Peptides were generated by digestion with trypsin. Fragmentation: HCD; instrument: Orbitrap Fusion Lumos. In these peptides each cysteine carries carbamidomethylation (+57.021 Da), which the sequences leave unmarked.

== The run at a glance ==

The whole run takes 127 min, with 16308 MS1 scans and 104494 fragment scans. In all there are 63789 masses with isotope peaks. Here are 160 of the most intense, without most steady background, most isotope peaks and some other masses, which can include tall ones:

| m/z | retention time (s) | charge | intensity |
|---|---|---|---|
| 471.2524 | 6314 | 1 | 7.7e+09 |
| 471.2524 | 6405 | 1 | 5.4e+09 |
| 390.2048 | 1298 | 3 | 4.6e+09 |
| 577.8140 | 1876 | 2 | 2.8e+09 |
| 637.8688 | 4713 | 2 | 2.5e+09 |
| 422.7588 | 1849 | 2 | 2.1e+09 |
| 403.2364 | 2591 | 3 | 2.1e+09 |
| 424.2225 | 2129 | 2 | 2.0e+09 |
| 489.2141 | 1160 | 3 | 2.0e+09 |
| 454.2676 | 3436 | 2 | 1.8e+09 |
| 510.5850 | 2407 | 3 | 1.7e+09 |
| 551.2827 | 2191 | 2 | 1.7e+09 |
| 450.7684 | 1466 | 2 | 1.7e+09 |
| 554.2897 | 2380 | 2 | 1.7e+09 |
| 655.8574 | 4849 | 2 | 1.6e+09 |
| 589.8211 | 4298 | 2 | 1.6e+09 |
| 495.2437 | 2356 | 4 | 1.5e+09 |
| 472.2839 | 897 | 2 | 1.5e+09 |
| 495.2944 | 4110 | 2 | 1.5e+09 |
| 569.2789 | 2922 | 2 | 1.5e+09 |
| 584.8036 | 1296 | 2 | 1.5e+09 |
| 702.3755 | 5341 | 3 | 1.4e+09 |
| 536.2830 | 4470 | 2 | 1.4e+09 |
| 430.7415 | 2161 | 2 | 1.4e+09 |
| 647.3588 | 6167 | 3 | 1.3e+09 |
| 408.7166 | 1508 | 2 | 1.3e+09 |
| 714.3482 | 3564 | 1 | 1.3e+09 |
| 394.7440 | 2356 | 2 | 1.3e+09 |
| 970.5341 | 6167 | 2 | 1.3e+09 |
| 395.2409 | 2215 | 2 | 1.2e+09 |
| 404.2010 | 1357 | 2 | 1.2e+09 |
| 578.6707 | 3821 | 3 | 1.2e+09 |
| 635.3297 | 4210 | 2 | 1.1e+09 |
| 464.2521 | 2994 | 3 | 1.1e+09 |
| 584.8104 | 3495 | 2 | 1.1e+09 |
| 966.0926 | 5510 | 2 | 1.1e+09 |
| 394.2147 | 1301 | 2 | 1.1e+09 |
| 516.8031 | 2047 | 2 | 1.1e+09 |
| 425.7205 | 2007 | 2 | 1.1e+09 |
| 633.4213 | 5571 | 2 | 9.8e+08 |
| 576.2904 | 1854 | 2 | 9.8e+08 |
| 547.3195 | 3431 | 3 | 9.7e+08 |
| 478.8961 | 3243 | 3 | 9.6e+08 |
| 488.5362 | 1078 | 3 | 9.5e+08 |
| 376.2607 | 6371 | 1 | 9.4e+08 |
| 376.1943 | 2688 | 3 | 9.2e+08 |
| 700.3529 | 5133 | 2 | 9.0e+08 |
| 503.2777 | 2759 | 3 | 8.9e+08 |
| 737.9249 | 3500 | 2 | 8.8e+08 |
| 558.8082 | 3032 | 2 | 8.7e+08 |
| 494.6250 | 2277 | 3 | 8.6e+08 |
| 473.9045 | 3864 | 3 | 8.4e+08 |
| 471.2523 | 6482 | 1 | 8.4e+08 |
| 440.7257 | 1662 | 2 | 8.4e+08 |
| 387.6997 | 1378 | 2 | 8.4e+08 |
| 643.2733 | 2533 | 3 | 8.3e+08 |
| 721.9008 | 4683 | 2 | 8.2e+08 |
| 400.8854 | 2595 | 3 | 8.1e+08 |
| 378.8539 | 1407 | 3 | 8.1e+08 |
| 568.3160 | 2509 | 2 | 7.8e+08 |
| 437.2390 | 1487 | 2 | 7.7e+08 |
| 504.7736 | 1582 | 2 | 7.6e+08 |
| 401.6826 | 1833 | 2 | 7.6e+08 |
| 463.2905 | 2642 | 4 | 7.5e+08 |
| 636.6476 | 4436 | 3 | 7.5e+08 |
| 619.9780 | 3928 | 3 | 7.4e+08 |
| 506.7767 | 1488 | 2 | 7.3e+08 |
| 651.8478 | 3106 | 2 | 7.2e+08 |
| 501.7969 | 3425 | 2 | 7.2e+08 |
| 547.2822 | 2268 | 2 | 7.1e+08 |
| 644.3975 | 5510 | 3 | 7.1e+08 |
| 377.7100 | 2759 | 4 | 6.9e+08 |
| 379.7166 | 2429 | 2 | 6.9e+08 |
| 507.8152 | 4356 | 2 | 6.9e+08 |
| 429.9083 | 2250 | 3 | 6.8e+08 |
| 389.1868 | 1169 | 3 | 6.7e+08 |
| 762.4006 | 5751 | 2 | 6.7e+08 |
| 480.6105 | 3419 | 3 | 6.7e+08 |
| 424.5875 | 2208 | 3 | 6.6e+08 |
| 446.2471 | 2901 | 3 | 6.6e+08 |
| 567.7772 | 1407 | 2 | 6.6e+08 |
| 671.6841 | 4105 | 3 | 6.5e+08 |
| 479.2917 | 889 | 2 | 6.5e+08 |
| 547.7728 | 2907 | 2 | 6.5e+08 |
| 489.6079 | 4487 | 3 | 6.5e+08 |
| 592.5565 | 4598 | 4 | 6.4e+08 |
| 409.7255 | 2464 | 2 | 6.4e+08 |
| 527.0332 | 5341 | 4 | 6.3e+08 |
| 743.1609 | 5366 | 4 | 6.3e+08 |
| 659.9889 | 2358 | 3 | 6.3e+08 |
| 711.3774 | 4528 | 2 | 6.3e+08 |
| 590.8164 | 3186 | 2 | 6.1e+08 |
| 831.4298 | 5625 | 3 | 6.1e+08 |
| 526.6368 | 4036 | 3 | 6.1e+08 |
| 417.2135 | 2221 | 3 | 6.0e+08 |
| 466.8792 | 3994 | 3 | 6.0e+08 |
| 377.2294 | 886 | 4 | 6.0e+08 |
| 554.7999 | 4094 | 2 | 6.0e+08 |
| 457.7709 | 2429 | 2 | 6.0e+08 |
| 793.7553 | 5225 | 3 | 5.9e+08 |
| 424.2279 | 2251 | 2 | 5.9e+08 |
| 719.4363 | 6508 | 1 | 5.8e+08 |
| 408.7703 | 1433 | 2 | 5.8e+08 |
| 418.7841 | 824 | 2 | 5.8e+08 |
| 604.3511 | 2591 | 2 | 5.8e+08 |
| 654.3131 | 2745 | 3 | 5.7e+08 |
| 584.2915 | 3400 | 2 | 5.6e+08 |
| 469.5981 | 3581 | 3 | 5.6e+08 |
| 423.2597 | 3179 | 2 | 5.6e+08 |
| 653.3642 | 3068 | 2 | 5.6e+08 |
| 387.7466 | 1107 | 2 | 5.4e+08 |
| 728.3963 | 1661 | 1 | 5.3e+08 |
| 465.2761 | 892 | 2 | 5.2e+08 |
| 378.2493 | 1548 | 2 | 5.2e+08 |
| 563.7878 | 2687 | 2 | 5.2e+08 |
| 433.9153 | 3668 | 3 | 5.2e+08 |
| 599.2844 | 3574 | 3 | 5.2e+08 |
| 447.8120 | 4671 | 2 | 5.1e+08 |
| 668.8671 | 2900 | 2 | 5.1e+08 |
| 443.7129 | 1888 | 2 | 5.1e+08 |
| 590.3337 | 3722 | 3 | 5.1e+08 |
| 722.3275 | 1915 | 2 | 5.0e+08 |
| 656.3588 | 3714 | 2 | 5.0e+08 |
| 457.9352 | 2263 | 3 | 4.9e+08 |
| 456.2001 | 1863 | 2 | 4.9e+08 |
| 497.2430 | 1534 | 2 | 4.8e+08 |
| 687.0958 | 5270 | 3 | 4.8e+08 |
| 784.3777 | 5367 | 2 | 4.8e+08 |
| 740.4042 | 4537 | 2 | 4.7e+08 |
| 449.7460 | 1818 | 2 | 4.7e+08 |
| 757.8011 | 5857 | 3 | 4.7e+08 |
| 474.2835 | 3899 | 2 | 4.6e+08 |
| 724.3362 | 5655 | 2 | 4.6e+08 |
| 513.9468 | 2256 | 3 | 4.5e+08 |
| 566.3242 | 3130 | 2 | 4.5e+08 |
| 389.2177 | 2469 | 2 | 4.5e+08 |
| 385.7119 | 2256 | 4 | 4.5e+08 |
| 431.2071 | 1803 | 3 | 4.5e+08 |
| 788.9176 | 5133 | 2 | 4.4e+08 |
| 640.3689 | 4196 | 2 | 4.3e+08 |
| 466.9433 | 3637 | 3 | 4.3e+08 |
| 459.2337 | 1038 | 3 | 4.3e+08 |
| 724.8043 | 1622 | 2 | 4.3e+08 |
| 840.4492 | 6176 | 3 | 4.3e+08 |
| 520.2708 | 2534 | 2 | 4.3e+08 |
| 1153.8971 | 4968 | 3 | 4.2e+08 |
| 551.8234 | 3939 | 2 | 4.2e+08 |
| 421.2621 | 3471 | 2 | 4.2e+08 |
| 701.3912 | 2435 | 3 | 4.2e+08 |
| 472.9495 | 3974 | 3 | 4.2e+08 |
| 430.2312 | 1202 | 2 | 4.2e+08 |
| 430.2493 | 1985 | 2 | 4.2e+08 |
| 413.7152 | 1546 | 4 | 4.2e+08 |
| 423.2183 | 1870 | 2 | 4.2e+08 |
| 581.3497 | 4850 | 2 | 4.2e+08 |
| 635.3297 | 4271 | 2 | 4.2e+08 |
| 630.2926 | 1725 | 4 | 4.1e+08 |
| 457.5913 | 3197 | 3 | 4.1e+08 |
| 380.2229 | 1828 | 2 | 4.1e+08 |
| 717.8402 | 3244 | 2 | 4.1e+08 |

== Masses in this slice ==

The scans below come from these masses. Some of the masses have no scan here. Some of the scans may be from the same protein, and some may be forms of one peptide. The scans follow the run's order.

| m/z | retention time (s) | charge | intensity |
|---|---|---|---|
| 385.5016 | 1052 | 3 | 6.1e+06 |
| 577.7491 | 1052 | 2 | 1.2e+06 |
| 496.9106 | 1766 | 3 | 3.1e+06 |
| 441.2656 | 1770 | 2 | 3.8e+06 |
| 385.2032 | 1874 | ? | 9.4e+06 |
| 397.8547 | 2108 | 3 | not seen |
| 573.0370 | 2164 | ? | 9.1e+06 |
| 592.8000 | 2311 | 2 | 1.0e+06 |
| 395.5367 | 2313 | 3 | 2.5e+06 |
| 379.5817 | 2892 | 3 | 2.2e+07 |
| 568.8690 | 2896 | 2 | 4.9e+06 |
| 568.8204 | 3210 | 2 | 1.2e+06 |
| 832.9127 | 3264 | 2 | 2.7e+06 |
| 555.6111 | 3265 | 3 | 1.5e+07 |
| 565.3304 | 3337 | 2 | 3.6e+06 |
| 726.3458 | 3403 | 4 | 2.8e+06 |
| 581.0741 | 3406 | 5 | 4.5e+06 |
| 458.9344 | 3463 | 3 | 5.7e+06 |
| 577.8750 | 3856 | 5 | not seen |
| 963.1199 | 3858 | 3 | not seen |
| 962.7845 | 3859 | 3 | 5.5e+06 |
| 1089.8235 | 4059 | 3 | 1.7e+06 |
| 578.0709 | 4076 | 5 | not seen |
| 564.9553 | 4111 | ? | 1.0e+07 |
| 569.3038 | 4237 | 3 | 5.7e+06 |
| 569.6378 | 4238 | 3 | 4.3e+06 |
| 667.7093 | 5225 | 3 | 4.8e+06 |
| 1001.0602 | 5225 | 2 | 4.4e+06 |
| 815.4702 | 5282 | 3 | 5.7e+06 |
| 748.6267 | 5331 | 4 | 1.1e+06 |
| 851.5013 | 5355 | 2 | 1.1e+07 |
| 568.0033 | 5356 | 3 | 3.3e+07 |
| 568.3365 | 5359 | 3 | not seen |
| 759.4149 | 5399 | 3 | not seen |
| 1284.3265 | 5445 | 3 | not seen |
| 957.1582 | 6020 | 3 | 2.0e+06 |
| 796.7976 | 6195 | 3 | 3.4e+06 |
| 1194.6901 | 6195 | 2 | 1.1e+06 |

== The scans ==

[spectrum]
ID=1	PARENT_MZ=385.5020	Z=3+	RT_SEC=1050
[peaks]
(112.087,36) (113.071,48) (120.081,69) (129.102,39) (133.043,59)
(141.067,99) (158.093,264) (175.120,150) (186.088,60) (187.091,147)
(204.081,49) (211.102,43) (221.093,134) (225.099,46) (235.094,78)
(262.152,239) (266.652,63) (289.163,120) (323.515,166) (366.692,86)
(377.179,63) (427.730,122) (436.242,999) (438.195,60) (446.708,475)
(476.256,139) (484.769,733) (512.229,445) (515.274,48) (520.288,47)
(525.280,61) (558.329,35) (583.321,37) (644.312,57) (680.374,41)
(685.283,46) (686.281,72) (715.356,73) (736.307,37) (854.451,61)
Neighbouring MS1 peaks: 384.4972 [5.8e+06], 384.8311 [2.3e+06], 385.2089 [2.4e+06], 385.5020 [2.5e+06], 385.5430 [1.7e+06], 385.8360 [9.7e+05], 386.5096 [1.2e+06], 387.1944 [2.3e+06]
Ions assigned:
175.120  y1
266.652  y4^2
366.692  y6^2
446.708  y7^2
512.229  y8^2
158.093  y1-NH3
515.274  y4-NH3
644.312  y5-NH3
715.356  y6-NH3
438.195  y7-NH3^2
235.094  a2
112.087  immonium R-NH3
133.043  immonium C(cam)
Rank 1: MMCAESNRR [secure]

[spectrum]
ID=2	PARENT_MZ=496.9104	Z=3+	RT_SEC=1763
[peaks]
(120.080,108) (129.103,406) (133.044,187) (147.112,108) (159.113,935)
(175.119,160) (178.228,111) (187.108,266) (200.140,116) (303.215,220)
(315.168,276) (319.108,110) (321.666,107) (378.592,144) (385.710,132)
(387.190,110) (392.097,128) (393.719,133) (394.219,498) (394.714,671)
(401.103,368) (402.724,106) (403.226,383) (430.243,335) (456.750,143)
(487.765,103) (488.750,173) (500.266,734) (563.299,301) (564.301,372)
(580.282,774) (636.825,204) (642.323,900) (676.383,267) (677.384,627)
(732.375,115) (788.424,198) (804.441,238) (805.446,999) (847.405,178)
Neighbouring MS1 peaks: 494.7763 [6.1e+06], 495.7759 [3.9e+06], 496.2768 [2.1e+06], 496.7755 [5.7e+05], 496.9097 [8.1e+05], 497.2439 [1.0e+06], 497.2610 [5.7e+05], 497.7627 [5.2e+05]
Ions assigned:
175.119  y1
430.243  y4
642.323  y6
321.666  y6^2
385.710  y7^2
456.750  y9^2
500.266  y10^2
580.282  y11^2
387.190  y11^3
636.825  y12^2
847.405  b8
319.108  internal CSA
133.044  immonium C(cam)
Rank 1: ESLCSAAKPDAPSR [secure]
Looks chimeric with: SVQLMEKR [z=2] - b2 187.108, y2 303.215, b3 315.168, y4 563.299, y5 676.383, y6 804.441

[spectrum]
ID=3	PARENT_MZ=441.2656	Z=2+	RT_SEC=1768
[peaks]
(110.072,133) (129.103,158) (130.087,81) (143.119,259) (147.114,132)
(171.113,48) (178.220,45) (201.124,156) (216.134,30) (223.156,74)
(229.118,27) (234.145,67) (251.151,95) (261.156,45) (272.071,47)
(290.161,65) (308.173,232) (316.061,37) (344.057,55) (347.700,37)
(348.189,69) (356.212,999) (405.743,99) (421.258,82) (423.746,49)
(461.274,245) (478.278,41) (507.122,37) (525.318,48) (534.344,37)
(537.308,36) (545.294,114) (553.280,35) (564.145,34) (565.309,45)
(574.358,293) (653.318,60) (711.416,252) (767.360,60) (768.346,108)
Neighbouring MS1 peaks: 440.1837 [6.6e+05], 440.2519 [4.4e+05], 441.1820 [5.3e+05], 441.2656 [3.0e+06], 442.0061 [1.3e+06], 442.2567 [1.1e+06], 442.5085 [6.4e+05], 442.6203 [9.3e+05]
Ions assigned:
147.114  y1
234.145  y2
348.189  y3
461.274  y4
574.358  y5
711.416  y6
356.212  y6^2
405.743  y7^2
171.113  b2
308.173  b3
421.258  b4
534.344  b5
129.103  y1-H2O
130.087  y1-NH3
216.134  y2-H2O
347.700  y6-NH3^2
290.161  b3-H2O
143.119  a2
223.156  internal HI-CO
251.151  internal HI
478.278  internal HILN
110.072  immonium H
Rank 1: AVHILNSK [secure]

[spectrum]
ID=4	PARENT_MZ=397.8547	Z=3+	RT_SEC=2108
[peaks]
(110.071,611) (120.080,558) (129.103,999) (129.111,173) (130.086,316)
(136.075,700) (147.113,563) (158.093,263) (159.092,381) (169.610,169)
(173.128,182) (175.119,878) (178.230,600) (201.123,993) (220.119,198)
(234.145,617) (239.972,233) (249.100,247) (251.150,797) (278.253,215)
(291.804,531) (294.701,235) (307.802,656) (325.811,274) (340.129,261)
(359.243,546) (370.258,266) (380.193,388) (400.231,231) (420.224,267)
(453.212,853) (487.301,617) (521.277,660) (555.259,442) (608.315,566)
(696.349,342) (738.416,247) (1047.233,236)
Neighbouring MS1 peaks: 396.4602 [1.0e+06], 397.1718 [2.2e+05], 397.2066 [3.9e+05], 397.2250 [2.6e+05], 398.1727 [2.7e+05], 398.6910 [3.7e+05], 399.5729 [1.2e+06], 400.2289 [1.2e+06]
Ions assigned:
147.113  y1
234.145  y2
420.224  y3
521.277  y4
251.150  b2
453.212  b4
129.103  y1-H2O
130.086  y1-NH3
110.071  immonium H
159.092  immonium W
Rank 1: LHSDMSTWSK [secure]

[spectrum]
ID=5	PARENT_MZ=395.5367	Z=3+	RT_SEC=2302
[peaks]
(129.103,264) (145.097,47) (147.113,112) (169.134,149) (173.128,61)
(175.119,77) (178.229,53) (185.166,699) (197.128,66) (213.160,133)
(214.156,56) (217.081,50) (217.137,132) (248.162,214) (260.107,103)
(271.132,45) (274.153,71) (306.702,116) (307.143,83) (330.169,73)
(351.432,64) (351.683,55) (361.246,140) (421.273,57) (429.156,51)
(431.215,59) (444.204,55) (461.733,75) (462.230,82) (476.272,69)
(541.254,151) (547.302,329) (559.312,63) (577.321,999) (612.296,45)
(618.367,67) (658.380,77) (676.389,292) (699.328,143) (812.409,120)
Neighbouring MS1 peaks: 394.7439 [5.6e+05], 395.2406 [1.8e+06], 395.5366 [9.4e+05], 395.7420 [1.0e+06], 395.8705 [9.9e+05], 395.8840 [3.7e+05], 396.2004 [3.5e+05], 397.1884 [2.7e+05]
Ions assigned:
147.113  y1
307.143  y2
444.204  y3
541.254  y4
271.132  y4^2
612.296  y5
699.328  y6
812.409  y7
129.103  y1-H2O
461.733  y8-H2O^2
462.230  y8-NH3^2
431.215  b8-NH3^2
217.137  a2
Rank 1: IMQLSAPHCK [secure]

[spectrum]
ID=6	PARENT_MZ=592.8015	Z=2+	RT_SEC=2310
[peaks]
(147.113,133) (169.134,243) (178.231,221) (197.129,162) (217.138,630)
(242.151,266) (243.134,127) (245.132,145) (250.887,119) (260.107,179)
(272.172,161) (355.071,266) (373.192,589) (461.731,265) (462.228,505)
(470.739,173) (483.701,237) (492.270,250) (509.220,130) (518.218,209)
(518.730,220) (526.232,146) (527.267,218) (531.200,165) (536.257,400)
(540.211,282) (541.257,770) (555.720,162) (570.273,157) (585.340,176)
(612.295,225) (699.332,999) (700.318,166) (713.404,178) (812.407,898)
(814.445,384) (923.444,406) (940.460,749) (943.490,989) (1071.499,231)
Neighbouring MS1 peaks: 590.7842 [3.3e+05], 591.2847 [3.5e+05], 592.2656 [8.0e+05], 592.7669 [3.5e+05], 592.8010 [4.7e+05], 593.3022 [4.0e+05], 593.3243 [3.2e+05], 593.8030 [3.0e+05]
Same neutral mass as scan 5, in a different charge state and at about the same time. Shared peaks include that scan's y1, y4, y5, y6 and y7.
Ions assigned:
147.113  y1
541.257  y4
612.295  y5
699.332  y6
812.407  y7
940.460  y8
470.739  y8^2
1071.499  y9
536.257  y9^2
245.132  b2
373.192  b3
923.444  y8-NH3
461.731  y8-H2O^2
462.228  y8-NH3^2
217.138  a2
242.151  internal QL
260.107  internal MQ
Rank 1: IMQLSAPHCK [secure]

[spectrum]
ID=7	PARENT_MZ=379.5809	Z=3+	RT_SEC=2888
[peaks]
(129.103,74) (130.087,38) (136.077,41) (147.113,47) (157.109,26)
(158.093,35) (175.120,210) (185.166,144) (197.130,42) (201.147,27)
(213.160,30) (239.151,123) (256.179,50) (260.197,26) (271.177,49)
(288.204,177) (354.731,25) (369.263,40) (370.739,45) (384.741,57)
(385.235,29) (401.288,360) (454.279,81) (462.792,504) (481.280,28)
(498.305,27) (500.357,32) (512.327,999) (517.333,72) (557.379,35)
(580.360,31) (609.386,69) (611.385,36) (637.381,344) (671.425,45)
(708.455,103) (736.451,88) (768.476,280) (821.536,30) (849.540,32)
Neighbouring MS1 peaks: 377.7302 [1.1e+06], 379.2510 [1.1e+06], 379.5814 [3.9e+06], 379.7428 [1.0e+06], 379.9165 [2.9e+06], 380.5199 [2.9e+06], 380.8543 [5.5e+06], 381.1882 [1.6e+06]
Ions assigned:
175.120  y1
288.204  y2
401.288  y3
201.147  y3^2
500.357  y4
557.379  y5
671.425  y7
768.476  y8
384.741  y8^2
462.792  y9^2
512.327  y10^2
213.160  b2
369.263  b3
580.360  b6
637.381  b7
736.451  b8
849.540  b9
157.109  y1-H2O
158.093  y1-NH3
271.177  y2-NH3
454.279  y9-NH3^2
185.166  a2
609.386  a7
708.455  a8
821.536  a9
256.179  internal VR
481.280  internal PGGGVL
Rank 1: LVRPGGGVLLR [secure]

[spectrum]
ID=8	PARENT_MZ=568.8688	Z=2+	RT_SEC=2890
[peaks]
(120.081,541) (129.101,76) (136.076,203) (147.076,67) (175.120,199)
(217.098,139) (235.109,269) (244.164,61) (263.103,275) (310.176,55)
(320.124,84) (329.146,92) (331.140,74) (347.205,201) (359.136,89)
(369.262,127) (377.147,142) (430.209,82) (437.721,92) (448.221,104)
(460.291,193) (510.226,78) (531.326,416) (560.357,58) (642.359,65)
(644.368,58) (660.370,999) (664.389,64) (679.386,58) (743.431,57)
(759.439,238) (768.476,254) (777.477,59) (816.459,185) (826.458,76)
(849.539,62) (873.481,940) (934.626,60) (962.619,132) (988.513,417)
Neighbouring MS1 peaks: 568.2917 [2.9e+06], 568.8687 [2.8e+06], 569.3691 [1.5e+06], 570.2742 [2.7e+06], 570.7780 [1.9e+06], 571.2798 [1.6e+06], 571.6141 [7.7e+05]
Same neutral mass as scan 7, in a different charge state and at about the same time. The peaks in common include scan 7's b3, b9, y1 and y8.
Ions assigned:
175.120  y1
768.476  y8
369.262  b3
849.539  b9
962.619  b10
934.626  a10
560.357  p-NH3^2
Rank 1: LVRPGGGVLLR [probable]
Looks chimeric with: FDGGVEAIATR [z=2] - b2 263.103, b3 320.124, y3 347.205, b4 377.147, y4 460.291, y5 531.326, y6 660.370, y7 759.439, y8 816.459, y9 873.481, y10 988.513

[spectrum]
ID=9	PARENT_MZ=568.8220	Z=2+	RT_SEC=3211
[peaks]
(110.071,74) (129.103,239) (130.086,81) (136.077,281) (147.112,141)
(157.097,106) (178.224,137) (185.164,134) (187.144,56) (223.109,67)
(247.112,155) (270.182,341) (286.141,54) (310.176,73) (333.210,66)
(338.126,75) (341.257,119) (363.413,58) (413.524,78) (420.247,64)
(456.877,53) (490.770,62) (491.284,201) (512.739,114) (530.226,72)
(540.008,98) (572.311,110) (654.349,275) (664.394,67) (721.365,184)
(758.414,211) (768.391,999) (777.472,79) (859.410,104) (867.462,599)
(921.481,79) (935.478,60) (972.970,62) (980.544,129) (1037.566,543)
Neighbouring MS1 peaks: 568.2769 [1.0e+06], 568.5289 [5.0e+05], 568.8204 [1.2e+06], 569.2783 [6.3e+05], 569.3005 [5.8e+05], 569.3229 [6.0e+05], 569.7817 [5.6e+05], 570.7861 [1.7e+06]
Ions assigned:
147.112  y1
333.210  y3
420.247  y4
491.284  y5
654.349  y6
768.391  y7
867.462  y8
980.544  y9
490.770  y9^2
1037.566  y10
157.097  b2
270.182  b3
130.086  y1-NH3
129.103  a2
136.077  immonium Y
Rank 1: VGLVNYASSVK [secure]

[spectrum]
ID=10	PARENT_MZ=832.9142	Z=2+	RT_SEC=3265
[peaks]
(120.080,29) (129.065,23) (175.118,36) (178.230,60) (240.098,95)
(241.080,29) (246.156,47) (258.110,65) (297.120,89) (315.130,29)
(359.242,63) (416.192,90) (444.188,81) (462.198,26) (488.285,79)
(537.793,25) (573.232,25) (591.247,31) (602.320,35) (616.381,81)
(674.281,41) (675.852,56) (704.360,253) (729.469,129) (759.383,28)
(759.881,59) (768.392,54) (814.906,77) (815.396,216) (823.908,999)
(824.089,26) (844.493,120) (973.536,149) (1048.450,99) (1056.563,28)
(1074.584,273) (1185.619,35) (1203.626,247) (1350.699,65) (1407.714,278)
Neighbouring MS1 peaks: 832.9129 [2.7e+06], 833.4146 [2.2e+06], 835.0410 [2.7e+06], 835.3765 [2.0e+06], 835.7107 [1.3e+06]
Ions assigned:
175.118  y1
246.156  y2
359.242  y3
488.285  y4
616.381  y5
729.469  y6
844.493  y7
973.536  y8
1074.584  y9
537.793  y9^2
1203.626  y10
602.320  y10^2
1350.699  y11
675.852  y11^2
1407.714  y12
704.360  y12^2
768.392  y13^2
258.110  b2
315.130  b3
462.198  b4
591.247  b5
1056.563  y9-H2O
1185.619  y10-H2O
759.383  y13-H2O^2
759.881  y13-NH3^2
240.098  b2-H2O
241.080  b2-NH3
297.120  b3-H2O
444.188  b4-H2O
573.232  b5-H2O
674.281  b6-H2O
823.908  p-H2O^2
120.080  immonium F
Rank 1: EQGFETEDIKEIAR [secure]

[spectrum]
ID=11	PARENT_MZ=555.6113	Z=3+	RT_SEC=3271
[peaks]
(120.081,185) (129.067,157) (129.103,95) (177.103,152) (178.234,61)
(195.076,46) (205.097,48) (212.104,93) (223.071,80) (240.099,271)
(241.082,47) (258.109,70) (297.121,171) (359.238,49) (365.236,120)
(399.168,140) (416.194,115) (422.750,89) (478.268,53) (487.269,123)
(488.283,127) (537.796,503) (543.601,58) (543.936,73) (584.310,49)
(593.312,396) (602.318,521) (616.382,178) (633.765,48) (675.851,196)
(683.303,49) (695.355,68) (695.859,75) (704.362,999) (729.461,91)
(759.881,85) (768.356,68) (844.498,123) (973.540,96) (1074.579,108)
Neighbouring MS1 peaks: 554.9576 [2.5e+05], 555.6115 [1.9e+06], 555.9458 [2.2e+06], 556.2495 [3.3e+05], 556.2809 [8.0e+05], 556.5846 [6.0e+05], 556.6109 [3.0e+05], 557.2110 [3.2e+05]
The same neutral mass as scan 10, at another charge and at about the same time. Recurring here: that scan's y6, y7, y8, y9, y9^2, y10^2, y11^2 and y12^2.
Ions assigned:
359.238  y3
488.283  y4
616.382  y5
729.461  y6
365.236  y6^2
844.498  y7
422.750  y7^2
973.540  y8
487.269  y8^2
1074.579  y9
537.796  y9^2
602.318  y10^2
675.851  y11^2
704.362  y12^2
258.109  b2
478.268  y8-H2O^2
593.312  y10-H2O^2
695.355  y12-H2O^2
695.859  y12-NH3^2
759.881  y13-NH3^2
240.099  b2-H2O
241.082  b2-NH3
297.121  b3-H2O
177.103  internal GF-CO
205.097  internal GF
120.081  immonium F
Rank 1: EQGFETEDIKEIAR [secure]

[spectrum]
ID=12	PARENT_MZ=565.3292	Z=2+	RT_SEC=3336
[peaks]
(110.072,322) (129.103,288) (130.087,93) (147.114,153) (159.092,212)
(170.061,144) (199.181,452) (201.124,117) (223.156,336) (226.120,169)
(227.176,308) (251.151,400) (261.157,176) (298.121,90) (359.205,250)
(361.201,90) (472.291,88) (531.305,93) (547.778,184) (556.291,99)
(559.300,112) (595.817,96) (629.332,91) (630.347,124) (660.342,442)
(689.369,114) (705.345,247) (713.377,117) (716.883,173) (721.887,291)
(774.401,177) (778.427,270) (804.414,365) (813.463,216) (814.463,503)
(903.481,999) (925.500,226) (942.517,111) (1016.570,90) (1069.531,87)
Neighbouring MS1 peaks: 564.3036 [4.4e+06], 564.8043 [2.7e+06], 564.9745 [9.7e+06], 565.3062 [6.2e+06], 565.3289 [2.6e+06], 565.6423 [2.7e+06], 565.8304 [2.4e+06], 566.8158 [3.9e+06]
Ions assigned:
147.114  y1
705.345  y6
804.414  y7
903.481  y8
1016.570  y9
227.176  b2
129.103  y1-H2O
130.087  y1-NH3
199.181  a2
Rank 1: IIVVDINSEK [secure]

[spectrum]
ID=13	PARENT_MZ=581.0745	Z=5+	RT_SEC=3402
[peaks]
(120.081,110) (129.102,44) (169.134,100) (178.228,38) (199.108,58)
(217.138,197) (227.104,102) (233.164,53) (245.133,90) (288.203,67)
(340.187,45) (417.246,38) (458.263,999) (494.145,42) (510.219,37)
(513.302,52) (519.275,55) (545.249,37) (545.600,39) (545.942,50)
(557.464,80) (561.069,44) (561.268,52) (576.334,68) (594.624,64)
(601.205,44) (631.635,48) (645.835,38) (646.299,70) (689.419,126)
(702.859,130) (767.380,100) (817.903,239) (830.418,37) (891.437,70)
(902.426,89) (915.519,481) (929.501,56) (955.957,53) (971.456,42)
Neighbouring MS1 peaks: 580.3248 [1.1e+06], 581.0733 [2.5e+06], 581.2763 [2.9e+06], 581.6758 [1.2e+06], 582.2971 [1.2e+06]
Ions assigned:
288.203  y2
417.246  y3
645.835  y10^2
702.859  y11^2
767.380  y12^2
817.903  y13^2
545.600  y13^3
891.437  y14^2
594.624  y14^3
955.957  y15^2
199.108  b2
646.299  b5
545.249  internal PYHF
120.081  immonium F
Rank 1: TPYHFPTM[+15.9949]EFTENNDRTVCKEIR [probable]

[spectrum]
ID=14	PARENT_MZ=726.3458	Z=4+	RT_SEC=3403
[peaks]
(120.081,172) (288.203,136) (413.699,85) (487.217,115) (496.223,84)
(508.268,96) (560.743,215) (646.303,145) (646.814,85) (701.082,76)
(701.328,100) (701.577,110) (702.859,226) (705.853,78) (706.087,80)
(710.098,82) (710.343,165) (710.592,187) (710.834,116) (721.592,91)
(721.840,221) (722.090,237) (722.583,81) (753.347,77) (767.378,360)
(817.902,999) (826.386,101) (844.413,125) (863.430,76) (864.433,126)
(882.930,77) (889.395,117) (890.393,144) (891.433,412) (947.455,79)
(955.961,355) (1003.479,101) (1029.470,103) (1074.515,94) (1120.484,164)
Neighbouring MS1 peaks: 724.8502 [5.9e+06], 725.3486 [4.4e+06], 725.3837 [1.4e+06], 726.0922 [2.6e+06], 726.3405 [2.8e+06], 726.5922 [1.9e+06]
Ions assigned:
288.203  y2
702.859  y11^2
767.378  y12^2
817.902  y13^2
891.433  y14^2
955.961  y15^2
1029.470  y16^2
646.303  b5
844.413  b7
496.223  b8^2
1120.484  b9
560.743  b9^2
882.930  y14-NH3^2
947.455  y15-NH3^2
826.386  b7-H2O
413.699  b7-H2O^2
487.217  b8-H2O^2
721.592  p-H2O^4
721.840  p-NH3^4
120.081  immonium F
722.090  p-NH3^4 iso1
Rank 1: TPYHFPTM[+15.9949]EFTENNDRTVCKEIR as its M+1 isotope [probable]

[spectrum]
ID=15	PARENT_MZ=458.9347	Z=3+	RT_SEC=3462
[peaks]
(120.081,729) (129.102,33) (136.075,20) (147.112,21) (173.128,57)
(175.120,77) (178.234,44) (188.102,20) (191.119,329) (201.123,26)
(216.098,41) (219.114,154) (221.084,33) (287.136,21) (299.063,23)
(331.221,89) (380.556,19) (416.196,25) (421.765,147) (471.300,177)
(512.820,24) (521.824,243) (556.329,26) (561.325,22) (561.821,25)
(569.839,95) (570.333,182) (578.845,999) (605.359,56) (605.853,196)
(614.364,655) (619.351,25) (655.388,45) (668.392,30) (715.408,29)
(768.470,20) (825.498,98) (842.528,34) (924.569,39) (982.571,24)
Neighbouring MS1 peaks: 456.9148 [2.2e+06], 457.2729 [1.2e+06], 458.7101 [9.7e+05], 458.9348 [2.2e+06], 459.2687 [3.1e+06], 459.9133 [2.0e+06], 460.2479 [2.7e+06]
Ions assigned:
175.120  y1
331.221  y2
842.528  y7
421.765  y7^2
471.300  y8^2
521.824  y9^2
578.845  y10^2
614.364  y11^2
219.114  b2
655.388  y5-NH3
768.470  y6-NH3
825.498  y7-NH3
924.569  y8-NH3
512.820  y9-H2O^2
569.839  y10-H2O^2
570.333  y10-NH3^2
605.359  y11-H2O^2
605.853  y11-NH3^2
416.196  b4-H2O
191.119  a2
173.128  internal TV-CO
188.102  internal NT-CO
201.123  internal TV
216.098  internal NT
287.136  internal ANT
120.081  immonium F
Rank 1: FANTVGLVIERR [secure]

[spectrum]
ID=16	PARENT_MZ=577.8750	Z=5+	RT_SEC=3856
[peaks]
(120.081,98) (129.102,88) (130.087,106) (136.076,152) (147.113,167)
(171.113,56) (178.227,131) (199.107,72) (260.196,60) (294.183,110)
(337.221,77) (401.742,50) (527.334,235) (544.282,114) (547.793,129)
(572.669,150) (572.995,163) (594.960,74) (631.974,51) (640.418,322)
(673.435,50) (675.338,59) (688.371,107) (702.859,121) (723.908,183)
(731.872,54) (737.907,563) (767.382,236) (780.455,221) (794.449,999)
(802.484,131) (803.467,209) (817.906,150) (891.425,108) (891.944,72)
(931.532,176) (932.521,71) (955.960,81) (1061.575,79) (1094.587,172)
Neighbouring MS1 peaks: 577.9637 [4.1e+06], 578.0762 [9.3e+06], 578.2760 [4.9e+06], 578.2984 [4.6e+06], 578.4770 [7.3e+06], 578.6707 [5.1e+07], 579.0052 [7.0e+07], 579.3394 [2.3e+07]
Against scan 13, the neutral mass is about 16.00 Da lighter. Recurring here: that scan's b2, y11^2, y12^2, y13^2, y14^2 and y15^2.
Ions assigned:
702.859  y11^2
767.382  y12^2
817.906  y13^2
891.425  y14^2
955.960  y15^2
199.107  b2
527.334  y4-H2O
171.113  a2
120.081  immonium F
136.076  immonium Y
Rank 1: TPYHFPTMEFTENNDRTVCKEIR [probable]
Looks chimeric with: RISGLIYEETRGVLK [z=3] - y1 147.113, b6 640.418, y6 673.435, y7 802.484, y8 931.532, b8 932.521, b9 1061.575, y9 1094.587

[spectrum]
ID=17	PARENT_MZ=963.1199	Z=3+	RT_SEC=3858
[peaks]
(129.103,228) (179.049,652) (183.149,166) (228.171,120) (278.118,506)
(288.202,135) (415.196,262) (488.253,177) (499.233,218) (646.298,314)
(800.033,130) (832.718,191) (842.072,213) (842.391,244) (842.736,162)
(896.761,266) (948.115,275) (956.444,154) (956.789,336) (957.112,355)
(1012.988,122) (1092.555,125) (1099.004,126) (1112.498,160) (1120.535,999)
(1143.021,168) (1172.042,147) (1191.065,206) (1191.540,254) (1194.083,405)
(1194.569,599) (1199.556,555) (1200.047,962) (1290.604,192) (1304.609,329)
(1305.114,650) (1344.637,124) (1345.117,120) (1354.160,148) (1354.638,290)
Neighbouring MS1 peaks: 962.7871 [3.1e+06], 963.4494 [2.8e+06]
Ions assigned:
288.202  y2
1120.535  y18^2
1194.083  y19^2
842.072  y20^3
499.233  b4
646.298  b5
1012.988  y16-NH3^2
956.444  p-H2O^3
956.789  p-NH3^3
Rank 1: TPYHFPTMEFTENNDRTVCKEIR as its M+2 isotope [uncertain]

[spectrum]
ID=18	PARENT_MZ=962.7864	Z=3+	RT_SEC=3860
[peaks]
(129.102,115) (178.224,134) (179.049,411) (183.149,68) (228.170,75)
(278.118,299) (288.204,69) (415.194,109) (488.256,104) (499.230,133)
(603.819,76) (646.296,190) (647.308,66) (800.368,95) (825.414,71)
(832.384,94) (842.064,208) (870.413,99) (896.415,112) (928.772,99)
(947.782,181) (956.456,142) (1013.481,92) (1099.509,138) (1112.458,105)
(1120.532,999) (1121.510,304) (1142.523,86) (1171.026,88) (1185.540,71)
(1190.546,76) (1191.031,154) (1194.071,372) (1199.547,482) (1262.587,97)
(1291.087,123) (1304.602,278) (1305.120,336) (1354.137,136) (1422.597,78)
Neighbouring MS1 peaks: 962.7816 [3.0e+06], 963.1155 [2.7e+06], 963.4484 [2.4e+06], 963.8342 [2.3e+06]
Ions assigned:
288.204  y2
1120.532  y18^2
1194.071  y19^2
1262.587  y20^2
842.064  y20^3
896.415  y21^3
928.772  y22^3
499.230  b4
646.296  b5
1171.026  b19^2
1185.540  y19-NH3^2
956.456  p-H2O^3
Rank 1: TPYHFPTMEFTENNDRTVCKEIR as its M+1 isotope [uncertain]

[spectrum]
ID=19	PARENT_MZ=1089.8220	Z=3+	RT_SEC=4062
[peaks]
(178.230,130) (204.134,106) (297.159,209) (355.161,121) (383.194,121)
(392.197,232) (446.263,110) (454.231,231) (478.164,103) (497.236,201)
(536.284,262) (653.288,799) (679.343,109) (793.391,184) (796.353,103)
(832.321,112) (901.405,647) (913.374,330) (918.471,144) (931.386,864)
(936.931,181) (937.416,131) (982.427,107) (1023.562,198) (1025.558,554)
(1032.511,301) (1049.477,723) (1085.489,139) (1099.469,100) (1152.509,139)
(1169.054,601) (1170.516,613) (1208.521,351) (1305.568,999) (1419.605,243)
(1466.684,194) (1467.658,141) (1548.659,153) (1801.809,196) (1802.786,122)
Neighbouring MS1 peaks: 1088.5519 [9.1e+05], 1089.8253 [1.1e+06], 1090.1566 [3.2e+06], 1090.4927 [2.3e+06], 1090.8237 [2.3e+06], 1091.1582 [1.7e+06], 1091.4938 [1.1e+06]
Ions assigned:
204.134  y2
392.197  y4
796.353  y7
982.427  y9
1208.521  y11
1305.568  y12
653.288  y12^2
1419.605  y13
1548.659  y14
1801.809  y17
901.405  y17^2
936.931  y18^2
1049.477  y20^2
1169.054  y23^2
478.164  b4
832.321  b7
931.386  b8
1099.469  b10
1170.516  b11
1466.684  b14
913.374  b8-H2O
1152.509  b11-H2O
297.159  internal APQ
355.161  internal PEQ
383.194  internal PGVE
454.231  internal PEQV
497.236  internal PGVEN
536.284  internal PAAPQA
Rank 1: CSETPEQVPAAPQAPGVENPPEADCMIGMGK [secure]

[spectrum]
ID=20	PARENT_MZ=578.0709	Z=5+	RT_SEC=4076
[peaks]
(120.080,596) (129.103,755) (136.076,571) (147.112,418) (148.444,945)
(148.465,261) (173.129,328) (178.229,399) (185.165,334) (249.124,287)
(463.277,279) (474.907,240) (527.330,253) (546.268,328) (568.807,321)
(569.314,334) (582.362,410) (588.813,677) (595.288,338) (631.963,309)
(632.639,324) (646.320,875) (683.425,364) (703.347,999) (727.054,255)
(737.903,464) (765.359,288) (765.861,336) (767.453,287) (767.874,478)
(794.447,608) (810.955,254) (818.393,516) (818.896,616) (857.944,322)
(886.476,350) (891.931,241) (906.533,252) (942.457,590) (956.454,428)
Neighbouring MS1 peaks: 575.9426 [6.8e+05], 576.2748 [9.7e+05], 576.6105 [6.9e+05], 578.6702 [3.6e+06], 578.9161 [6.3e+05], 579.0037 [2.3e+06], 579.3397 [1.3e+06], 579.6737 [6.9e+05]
Relative to scan 16, this peptide measures about 0.98 Da heavier. Shifted by that mass, divided by the ion's charge: that scan's y11^2 to 703.347, y12^2 to 767.874, y13^2 to 818.393, y14^2 to 891.931, y15^2 to 956.454.
Ions assigned:
588.813  y9^2
646.320  y10^2
703.347  y11^2
767.874  y12^2
818.393  y13^2
891.931  y14^2
956.454  y15^2
527.330  y4-H2O
120.080  immonium F
136.076  immonium Y
818.896  y13^2 iso1
Rank 1: TPYHFPTMEFTENN[+0.9840]DRTVCKEIR [probable]

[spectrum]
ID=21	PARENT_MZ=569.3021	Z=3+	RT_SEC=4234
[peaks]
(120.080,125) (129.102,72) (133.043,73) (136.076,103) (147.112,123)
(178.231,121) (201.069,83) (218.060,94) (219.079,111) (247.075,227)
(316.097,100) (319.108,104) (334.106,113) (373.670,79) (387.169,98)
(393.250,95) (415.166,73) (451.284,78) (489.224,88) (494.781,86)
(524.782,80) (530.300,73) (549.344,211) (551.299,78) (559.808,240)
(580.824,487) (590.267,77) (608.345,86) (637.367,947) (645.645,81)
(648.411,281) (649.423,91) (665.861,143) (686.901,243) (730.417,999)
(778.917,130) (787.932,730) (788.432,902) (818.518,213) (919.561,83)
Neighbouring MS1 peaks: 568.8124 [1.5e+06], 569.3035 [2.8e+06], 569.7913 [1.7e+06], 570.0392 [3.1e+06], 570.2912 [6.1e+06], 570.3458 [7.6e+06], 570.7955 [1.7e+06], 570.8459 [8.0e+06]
Ions assigned:
788.432  y6
494.781  y8^2
530.300  y9^2
580.824  y10^2
637.367  y11^2
686.901  y12^2
730.417  y13^2
787.932  y14^2
247.075  b2
334.106  b3
316.097  b3-H2O
415.166  b4-H2O
219.079  a2
Rank 1: MDSVITALSRDTIQR [secure]

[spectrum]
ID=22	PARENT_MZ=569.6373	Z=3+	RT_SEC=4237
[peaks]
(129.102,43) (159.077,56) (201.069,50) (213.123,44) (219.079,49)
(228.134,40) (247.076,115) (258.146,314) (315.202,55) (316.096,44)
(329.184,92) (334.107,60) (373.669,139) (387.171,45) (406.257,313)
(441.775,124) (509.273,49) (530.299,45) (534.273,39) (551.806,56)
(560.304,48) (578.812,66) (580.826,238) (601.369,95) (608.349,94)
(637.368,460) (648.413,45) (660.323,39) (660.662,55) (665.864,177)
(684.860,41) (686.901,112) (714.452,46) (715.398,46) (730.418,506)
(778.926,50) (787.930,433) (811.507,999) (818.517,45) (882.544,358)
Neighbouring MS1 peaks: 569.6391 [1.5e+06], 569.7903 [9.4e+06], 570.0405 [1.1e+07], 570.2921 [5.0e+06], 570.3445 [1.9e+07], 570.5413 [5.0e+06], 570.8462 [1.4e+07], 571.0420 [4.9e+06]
Ions assigned:
530.299  y9^2
580.826  y10^2
637.368  y11^2
686.901  y12^2
730.418  y13^2
787.930  y14^2
247.076  b2
334.107  b3
778.926  y14-H2O^2
316.096  b3-H2O
219.079  a2
Rank 1: MDSVITALSRDTIQR as its M+1 isotope [probable]

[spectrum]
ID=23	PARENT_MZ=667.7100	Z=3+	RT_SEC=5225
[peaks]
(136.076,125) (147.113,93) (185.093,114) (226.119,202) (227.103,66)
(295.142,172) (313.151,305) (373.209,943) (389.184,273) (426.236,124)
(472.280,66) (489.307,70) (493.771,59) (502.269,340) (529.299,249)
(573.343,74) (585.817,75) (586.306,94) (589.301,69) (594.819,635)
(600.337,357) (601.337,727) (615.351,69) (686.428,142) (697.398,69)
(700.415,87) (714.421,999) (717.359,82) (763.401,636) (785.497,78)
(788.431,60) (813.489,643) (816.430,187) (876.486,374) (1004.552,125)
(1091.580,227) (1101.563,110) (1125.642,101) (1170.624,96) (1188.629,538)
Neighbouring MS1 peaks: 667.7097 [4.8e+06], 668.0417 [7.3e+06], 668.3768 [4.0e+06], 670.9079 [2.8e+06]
Ions assigned:
147.113  y1
373.209  y3
472.280  y4
529.299  y5
600.337  y6
763.401  y7
876.486  y8
1004.552  y9
1091.580  y10
1188.629  y11
594.819  y11^2
226.119  b2
389.184  b3
502.269  b4
601.337  b5
714.421  b6
813.489  b7
1125.642  b10
493.771  y9-H2O^2
1170.624  y11-H2O
585.817  y11-H2O^2
586.306  y11-NH3^2
697.398  b6-NH3
573.343  a5
686.428  a6
785.497  a7
185.093  internal PS
227.103  internal PE
295.142  internal PSQ-H2O
313.151  internal PSQ
426.236  internal PSQL
489.307  internal YLVL
589.301  internal PSQLY
136.076  immonium Y
Rank 1: PQYLVLVPSQLYAGVPEK [secure]

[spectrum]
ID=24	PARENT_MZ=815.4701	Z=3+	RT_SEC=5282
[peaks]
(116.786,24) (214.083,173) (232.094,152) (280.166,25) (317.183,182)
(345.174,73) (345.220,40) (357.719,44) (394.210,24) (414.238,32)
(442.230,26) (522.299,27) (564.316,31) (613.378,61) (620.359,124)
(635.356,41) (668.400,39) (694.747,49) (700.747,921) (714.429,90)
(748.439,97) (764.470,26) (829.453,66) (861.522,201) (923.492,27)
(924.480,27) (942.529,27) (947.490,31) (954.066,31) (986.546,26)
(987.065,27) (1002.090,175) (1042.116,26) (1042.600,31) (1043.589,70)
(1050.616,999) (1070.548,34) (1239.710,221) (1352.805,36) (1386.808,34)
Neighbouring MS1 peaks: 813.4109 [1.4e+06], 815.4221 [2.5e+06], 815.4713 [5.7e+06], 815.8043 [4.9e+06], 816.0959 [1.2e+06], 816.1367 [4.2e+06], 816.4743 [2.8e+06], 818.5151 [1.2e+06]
Ions assigned:
613.378  y5
714.429  y6
357.719  y6^2
829.453  y7
942.529  y8
1043.589  y9
522.299  y9^2
1239.710  y11
620.359  y11^2
1352.805  y12
1002.090  y20^2
1050.616  y21^2
232.094  b3
345.174  b4
442.230  b5
1042.116  y21-NH3^2
214.083  b3-H2O
317.183  a4
414.238  a5
394.210  internal PPGAA
Rank 1: SSGLPPGAAAVALLPVTLDTPVNRK [probable]

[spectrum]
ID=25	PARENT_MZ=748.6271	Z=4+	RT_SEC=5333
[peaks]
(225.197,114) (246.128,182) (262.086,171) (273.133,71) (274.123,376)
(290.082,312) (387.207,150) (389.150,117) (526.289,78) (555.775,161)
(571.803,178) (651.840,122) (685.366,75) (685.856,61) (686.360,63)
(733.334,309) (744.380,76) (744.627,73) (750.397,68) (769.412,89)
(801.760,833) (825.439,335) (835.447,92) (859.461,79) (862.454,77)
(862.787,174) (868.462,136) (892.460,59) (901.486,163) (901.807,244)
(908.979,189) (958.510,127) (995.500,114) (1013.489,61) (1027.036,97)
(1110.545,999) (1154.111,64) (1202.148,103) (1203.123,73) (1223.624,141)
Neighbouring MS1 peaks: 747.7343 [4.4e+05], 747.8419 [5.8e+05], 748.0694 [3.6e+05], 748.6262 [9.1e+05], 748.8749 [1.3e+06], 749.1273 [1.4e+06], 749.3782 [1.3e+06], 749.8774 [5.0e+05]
Ions assigned:
571.803  y10^2
685.856  y12^2
835.447  y14^2
908.979  y15^2
958.510  y16^2
1027.036  y17^2
750.397  y19^3
769.412  y20^3
1202.148  y21^2
801.760  y21^3
825.439  y22^3
868.462  y23^3
901.486  y24^3
290.082  b2
389.150  b3
262.086  a2
744.380  p-NH3^4
686.360  y12^2 iso1
744.627  p-NH3^4 iso1
Rank 1: CEVEAPGPVHVFWLLDGAPIQDTERR [probable]

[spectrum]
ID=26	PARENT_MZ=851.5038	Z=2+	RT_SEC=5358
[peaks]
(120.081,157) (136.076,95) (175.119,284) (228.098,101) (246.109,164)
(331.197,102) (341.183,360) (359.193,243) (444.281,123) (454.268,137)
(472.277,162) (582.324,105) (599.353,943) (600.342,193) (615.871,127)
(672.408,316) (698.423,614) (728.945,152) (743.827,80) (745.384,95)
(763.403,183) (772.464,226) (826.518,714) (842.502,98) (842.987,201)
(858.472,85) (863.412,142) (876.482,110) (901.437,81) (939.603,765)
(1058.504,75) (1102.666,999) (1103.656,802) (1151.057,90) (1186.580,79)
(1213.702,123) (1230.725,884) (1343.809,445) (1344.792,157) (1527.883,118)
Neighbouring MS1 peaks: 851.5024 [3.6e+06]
Ions assigned:
175.119  y1
599.353  y5
698.423  y6
826.518  y7
939.603  y8
1102.666  y9
1230.725  y10
615.871  y10^2
1343.809  y11
672.408  y11^2
728.945  y12^2
772.464  y13^2
246.109  b3
359.193  b4
472.277  b5
600.342  b6
763.403  b7
876.482  b8
1103.656  b10
1527.883  b14
1213.702  y10-NH3
228.098  b3-H2O
341.183  b4-H2O
454.268  b5-H2O
582.324  b6-H2O
745.384  b7-H2O
858.472  b8-H2O
331.197  a4
444.281  a5
842.502  p-H2O^2
842.987  p-NH3^2
136.076  immonium Y
Rank 1: SASILQYLKVPLVDR [secure]

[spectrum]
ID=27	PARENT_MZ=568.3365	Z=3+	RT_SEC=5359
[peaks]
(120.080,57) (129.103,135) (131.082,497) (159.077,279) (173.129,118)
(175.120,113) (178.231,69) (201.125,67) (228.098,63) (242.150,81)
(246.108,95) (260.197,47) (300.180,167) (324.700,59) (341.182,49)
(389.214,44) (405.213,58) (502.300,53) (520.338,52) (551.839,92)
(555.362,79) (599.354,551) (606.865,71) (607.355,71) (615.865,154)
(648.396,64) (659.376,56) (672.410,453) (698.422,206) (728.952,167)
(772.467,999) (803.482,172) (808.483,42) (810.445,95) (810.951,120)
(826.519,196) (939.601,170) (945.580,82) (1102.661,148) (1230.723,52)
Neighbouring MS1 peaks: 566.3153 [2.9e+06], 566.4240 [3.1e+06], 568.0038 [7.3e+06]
Ions assigned:
175.120  y1
389.214  y3
502.300  y4
599.354  y5
300.180  y5^2
698.422  y6
826.519  y7
939.601  y8
1102.661  y9
551.839  y9^2
1230.723  y10
615.865  y10^2
672.410  y11^2
728.952  y12^2
772.467  y13^2
159.077  b2
246.108  b3
606.865  y10-H2O^2
607.355  y10-NH3^2
228.098  b3-H2O
341.182  b4-H2O
648.396  b12-H2O^2
131.082  a2
173.129  internal SI-CO
201.125  internal SI
242.150  internal LQ
405.213  internal LQY
Rank 1: SASILQYLKVPLVDR as its M+1 isotope [secure]

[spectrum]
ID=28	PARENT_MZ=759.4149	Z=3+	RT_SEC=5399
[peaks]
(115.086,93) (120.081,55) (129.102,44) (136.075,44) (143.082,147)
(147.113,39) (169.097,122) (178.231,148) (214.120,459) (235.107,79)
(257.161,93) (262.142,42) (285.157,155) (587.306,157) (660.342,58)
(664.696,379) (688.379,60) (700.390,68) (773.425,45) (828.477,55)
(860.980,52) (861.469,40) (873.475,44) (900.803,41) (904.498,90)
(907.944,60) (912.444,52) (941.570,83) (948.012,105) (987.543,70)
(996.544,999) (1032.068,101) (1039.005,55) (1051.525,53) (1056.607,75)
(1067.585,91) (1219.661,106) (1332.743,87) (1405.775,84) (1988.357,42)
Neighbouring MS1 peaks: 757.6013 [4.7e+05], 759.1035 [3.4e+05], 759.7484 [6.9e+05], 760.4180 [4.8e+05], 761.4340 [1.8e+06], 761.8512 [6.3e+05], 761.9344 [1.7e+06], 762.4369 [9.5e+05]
Ions assigned:
147.113  y1
262.142  y2
587.306  y5
700.390  y6
828.477  y7
941.570  y8
1056.607  y9
1219.661  y10
1332.743  y11
860.980  y14^2
904.498  y15^2
948.012  y16^2
996.544  y17^2
1032.068  y18^2
688.379  y18^3
1067.585  y19^2
143.082  b2
214.120  b3
285.157  b4
129.102  y1-H2O
987.543  y17-H2O^2
115.086  a2
257.161  a4
169.097  internal AP
235.107  internal SF
660.342  internal PSSFQL
120.081  immonium F
136.075  immonium Y
Rank 1: AAAAPSSFQLLYDLKLPVEDK [secure]

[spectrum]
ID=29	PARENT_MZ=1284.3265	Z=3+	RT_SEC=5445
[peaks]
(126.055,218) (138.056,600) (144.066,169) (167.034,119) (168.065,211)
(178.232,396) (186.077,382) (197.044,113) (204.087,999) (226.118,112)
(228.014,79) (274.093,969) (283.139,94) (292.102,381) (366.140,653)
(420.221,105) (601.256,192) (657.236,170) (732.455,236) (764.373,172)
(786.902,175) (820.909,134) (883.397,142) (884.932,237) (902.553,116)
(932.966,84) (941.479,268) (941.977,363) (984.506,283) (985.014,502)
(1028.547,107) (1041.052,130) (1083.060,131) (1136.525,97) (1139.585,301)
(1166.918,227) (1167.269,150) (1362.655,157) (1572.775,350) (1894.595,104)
Ions assigned:
420.221  y4
1362.655  y13
1572.775  y15
786.902  y15^2
984.506  y19^2
1041.052  y20^2
601.256  b5
883.397  b8
764.373  b15^2
820.909  b16^2
884.932  b17^2
941.479  b18^2
932.966  b18-NH3^2
283.139  internal PGQ
941.977  b18^2 iso1
985.014  y19^2 iso1
Rank 1: GREEEPGQAGAAFQVLQLPQGLPIQVDSEDGVLSTGR as its M+2 isotope [probable]

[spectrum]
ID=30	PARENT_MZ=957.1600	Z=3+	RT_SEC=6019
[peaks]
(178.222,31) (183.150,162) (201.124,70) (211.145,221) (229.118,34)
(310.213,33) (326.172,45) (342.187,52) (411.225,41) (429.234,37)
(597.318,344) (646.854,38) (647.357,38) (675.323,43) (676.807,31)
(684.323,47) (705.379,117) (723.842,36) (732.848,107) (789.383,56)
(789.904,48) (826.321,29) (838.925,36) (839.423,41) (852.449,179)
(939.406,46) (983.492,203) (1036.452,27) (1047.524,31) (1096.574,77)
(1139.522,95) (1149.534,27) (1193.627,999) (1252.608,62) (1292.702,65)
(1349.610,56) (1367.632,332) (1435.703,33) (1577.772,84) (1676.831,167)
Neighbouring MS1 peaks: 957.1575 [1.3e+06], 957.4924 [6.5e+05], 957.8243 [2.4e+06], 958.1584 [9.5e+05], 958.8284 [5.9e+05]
Ions assigned:
705.379  y7
852.449  y8
983.492  y9
1096.574  y10
1193.627  y11
597.318  y11^2
1292.702  y12
646.854  y12^2
229.118  b2
429.234  b4
1139.522  b10
1252.608  b11
1367.632  b12
684.323  b12^2
732.848  b13^2
1577.772  b14
789.383  b14^2
1676.831  b15
838.925  b15^2
411.225  b4-H2O
1349.610  b12-H2O
675.323  b12-H2O^2
723.842  b13-H2O^2
201.124  a2
183.150  internal PL-CO
211.145  internal PL
310.213  internal PLV
326.172  internal LDP
342.187  internal PLM
647.357  y12^2 iso1
839.423  b15^2 iso1
Rank 1: DISILQCHGDLDPLVPLMFGSLTAEK [probable]

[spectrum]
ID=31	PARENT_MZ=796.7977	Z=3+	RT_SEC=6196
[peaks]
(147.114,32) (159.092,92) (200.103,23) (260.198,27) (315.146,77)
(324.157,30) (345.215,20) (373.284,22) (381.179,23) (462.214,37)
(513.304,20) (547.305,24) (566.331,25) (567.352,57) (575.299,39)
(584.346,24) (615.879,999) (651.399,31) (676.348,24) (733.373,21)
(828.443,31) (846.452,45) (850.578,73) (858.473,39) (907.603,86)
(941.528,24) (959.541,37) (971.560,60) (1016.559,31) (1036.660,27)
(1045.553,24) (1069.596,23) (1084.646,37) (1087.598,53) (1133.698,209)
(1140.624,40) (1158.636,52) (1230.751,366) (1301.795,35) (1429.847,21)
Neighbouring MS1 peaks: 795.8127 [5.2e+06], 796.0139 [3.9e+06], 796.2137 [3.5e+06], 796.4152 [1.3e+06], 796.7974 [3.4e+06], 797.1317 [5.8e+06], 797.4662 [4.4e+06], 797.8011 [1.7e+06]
Ions assigned:
147.114  y1
260.198  y2
373.284  y3
850.578  y8
907.603  y9
1133.698  y11
567.352  y11^2
1230.751  y12
615.879  y12^2
1301.795  y13
651.399  y13^2
1429.847  y15
315.146  b3
462.214  b4
575.299  b5
676.348  b6
733.373  b7
846.452  b8
959.541  b9
1016.559  b10
1087.598  b11
1158.636  b12
828.443  b8-H2O
941.528  b9-H2O
1069.596  b11-H2O
1140.624  b12-H2O
547.305  a5
200.103  internal GAA
324.157  internal PPE
381.179  internal PPEG
159.092  immonium W
Rank 1: GAWFLTGLLGAAPPEGPGPLLLIK [secure]

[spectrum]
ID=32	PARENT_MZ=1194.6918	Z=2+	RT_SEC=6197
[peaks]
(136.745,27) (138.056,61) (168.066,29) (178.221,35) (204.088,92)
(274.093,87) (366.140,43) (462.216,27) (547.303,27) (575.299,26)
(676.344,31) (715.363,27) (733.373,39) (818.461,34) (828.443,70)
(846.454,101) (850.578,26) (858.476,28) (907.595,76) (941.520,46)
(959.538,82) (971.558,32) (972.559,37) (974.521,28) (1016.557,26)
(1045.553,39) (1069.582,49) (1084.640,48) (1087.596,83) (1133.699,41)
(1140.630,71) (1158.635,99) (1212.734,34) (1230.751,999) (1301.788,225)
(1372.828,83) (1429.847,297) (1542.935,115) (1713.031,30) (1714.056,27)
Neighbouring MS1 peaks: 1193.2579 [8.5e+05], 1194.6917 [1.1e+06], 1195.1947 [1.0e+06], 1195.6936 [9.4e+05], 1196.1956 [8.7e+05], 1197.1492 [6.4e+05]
Same neutral mass as scan 31, at another charge and at about the same time. The peaks in common include scan 31's b11, b12, y8, y9, y11, y12, y13 and y15.
Ions assigned:
850.578  y8
907.595  y9
1133.699  y11
1230.751  y12
1301.788  y13
1372.828  y14
1429.847  y15
1542.935  y16
1713.031  y18
462.216  b4
575.299  b5
676.344  b6
733.373  b7
846.454  b8
959.538  b9
1016.557  b10
1087.596  b11
1158.635  b12
1212.734  y12-H2O
715.363  b7-H2O
828.443  b8-H2O
941.520  b9-H2O
1069.582  b11-H2O
1140.630  b12-H2O
547.303  a5
818.461  a8
Rank 1: GAWFLTGLLGAAPPEGPGPLLLIK [secure]

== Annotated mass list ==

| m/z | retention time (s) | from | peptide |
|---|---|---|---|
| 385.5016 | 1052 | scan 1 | MMCAESNRR |
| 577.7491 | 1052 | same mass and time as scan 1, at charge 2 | MMCAESNRR |
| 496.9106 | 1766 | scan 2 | ESLCSAAKPDAPSR |
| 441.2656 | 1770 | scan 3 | AVHILNSK |
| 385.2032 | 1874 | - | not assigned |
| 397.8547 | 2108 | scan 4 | LHSDMSTWSK |
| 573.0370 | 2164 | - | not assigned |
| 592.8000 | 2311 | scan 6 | IMQLSAPHCK |
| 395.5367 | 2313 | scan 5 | IMQLSAPHCK |
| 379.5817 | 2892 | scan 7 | LVRPGGGVLLR |
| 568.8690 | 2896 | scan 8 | LVRPGGGVLLR |
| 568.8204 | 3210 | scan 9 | VGLVNYASSVK |
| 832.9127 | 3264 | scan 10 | EQGFETEDIKEIAR |
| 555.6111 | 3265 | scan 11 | EQGFETEDIKEIAR |
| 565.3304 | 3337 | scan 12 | IIVVDINSEK |
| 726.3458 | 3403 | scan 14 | TPYHFPTM[+15.9949]EFTENNDRTVCKEIR as its M+1 isotope |
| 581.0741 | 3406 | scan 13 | TPYHFPTM[+15.9949]EFTENNDRTVCKEIR |
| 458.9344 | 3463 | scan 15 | FANTVGLVIERR |
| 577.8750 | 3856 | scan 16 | TPYHFPTMEFTENNDRTVCKEIR |
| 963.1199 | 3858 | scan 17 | TPYHFPTMEFTENNDRTVCKEIR as its M+2 isotope (uncertain) |
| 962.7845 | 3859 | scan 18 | TPYHFPTMEFTENNDRTVCKEIR as its M+1 isotope (uncertain) |
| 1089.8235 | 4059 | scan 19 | CSETPEQVPAAPQAPGVENPPEADCMIGMGK |
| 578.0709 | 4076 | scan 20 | TPYHFPTMEFTENN[+0.9840]DRTVCKEIR |
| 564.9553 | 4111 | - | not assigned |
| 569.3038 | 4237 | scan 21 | MDSVITALSRDTIQR |
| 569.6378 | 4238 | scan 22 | MDSVITALSRDTIQR as its M+1 isotope |
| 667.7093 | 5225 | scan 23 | PQYLVLVPSQLYAGVPEK |
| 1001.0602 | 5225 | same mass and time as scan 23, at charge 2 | PQYLVLVPSQLYAGVPEK |
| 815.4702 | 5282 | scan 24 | SSGLPPGAAAVALLPVTLDTPVNRK |
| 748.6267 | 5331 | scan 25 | CEVEAPGPVHVFWLLDGAPIQDTERR |
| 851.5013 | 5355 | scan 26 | SASILQYLKVPLVDR |
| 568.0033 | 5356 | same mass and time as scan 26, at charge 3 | SASILQYLKVPLVDR |
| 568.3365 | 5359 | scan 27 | SASILQYLKVPLVDR as its M+1 isotope |
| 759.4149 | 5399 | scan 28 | AAAAPSSFQLLYDLKLPVEDK |
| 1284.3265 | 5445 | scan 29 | GREEEPGQAGAAFQVLQLPQGLPIQVDSEDGVLSTGR as its M+2 isotope |
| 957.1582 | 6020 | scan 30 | DISILQCHGDLDPLVPLMFGSLTAEK |
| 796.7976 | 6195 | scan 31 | GAWFLTGLLGAAPPEGPGPLLLIK |
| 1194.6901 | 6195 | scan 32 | GAWFLTGLLGAAPPEGPGPLLLIK |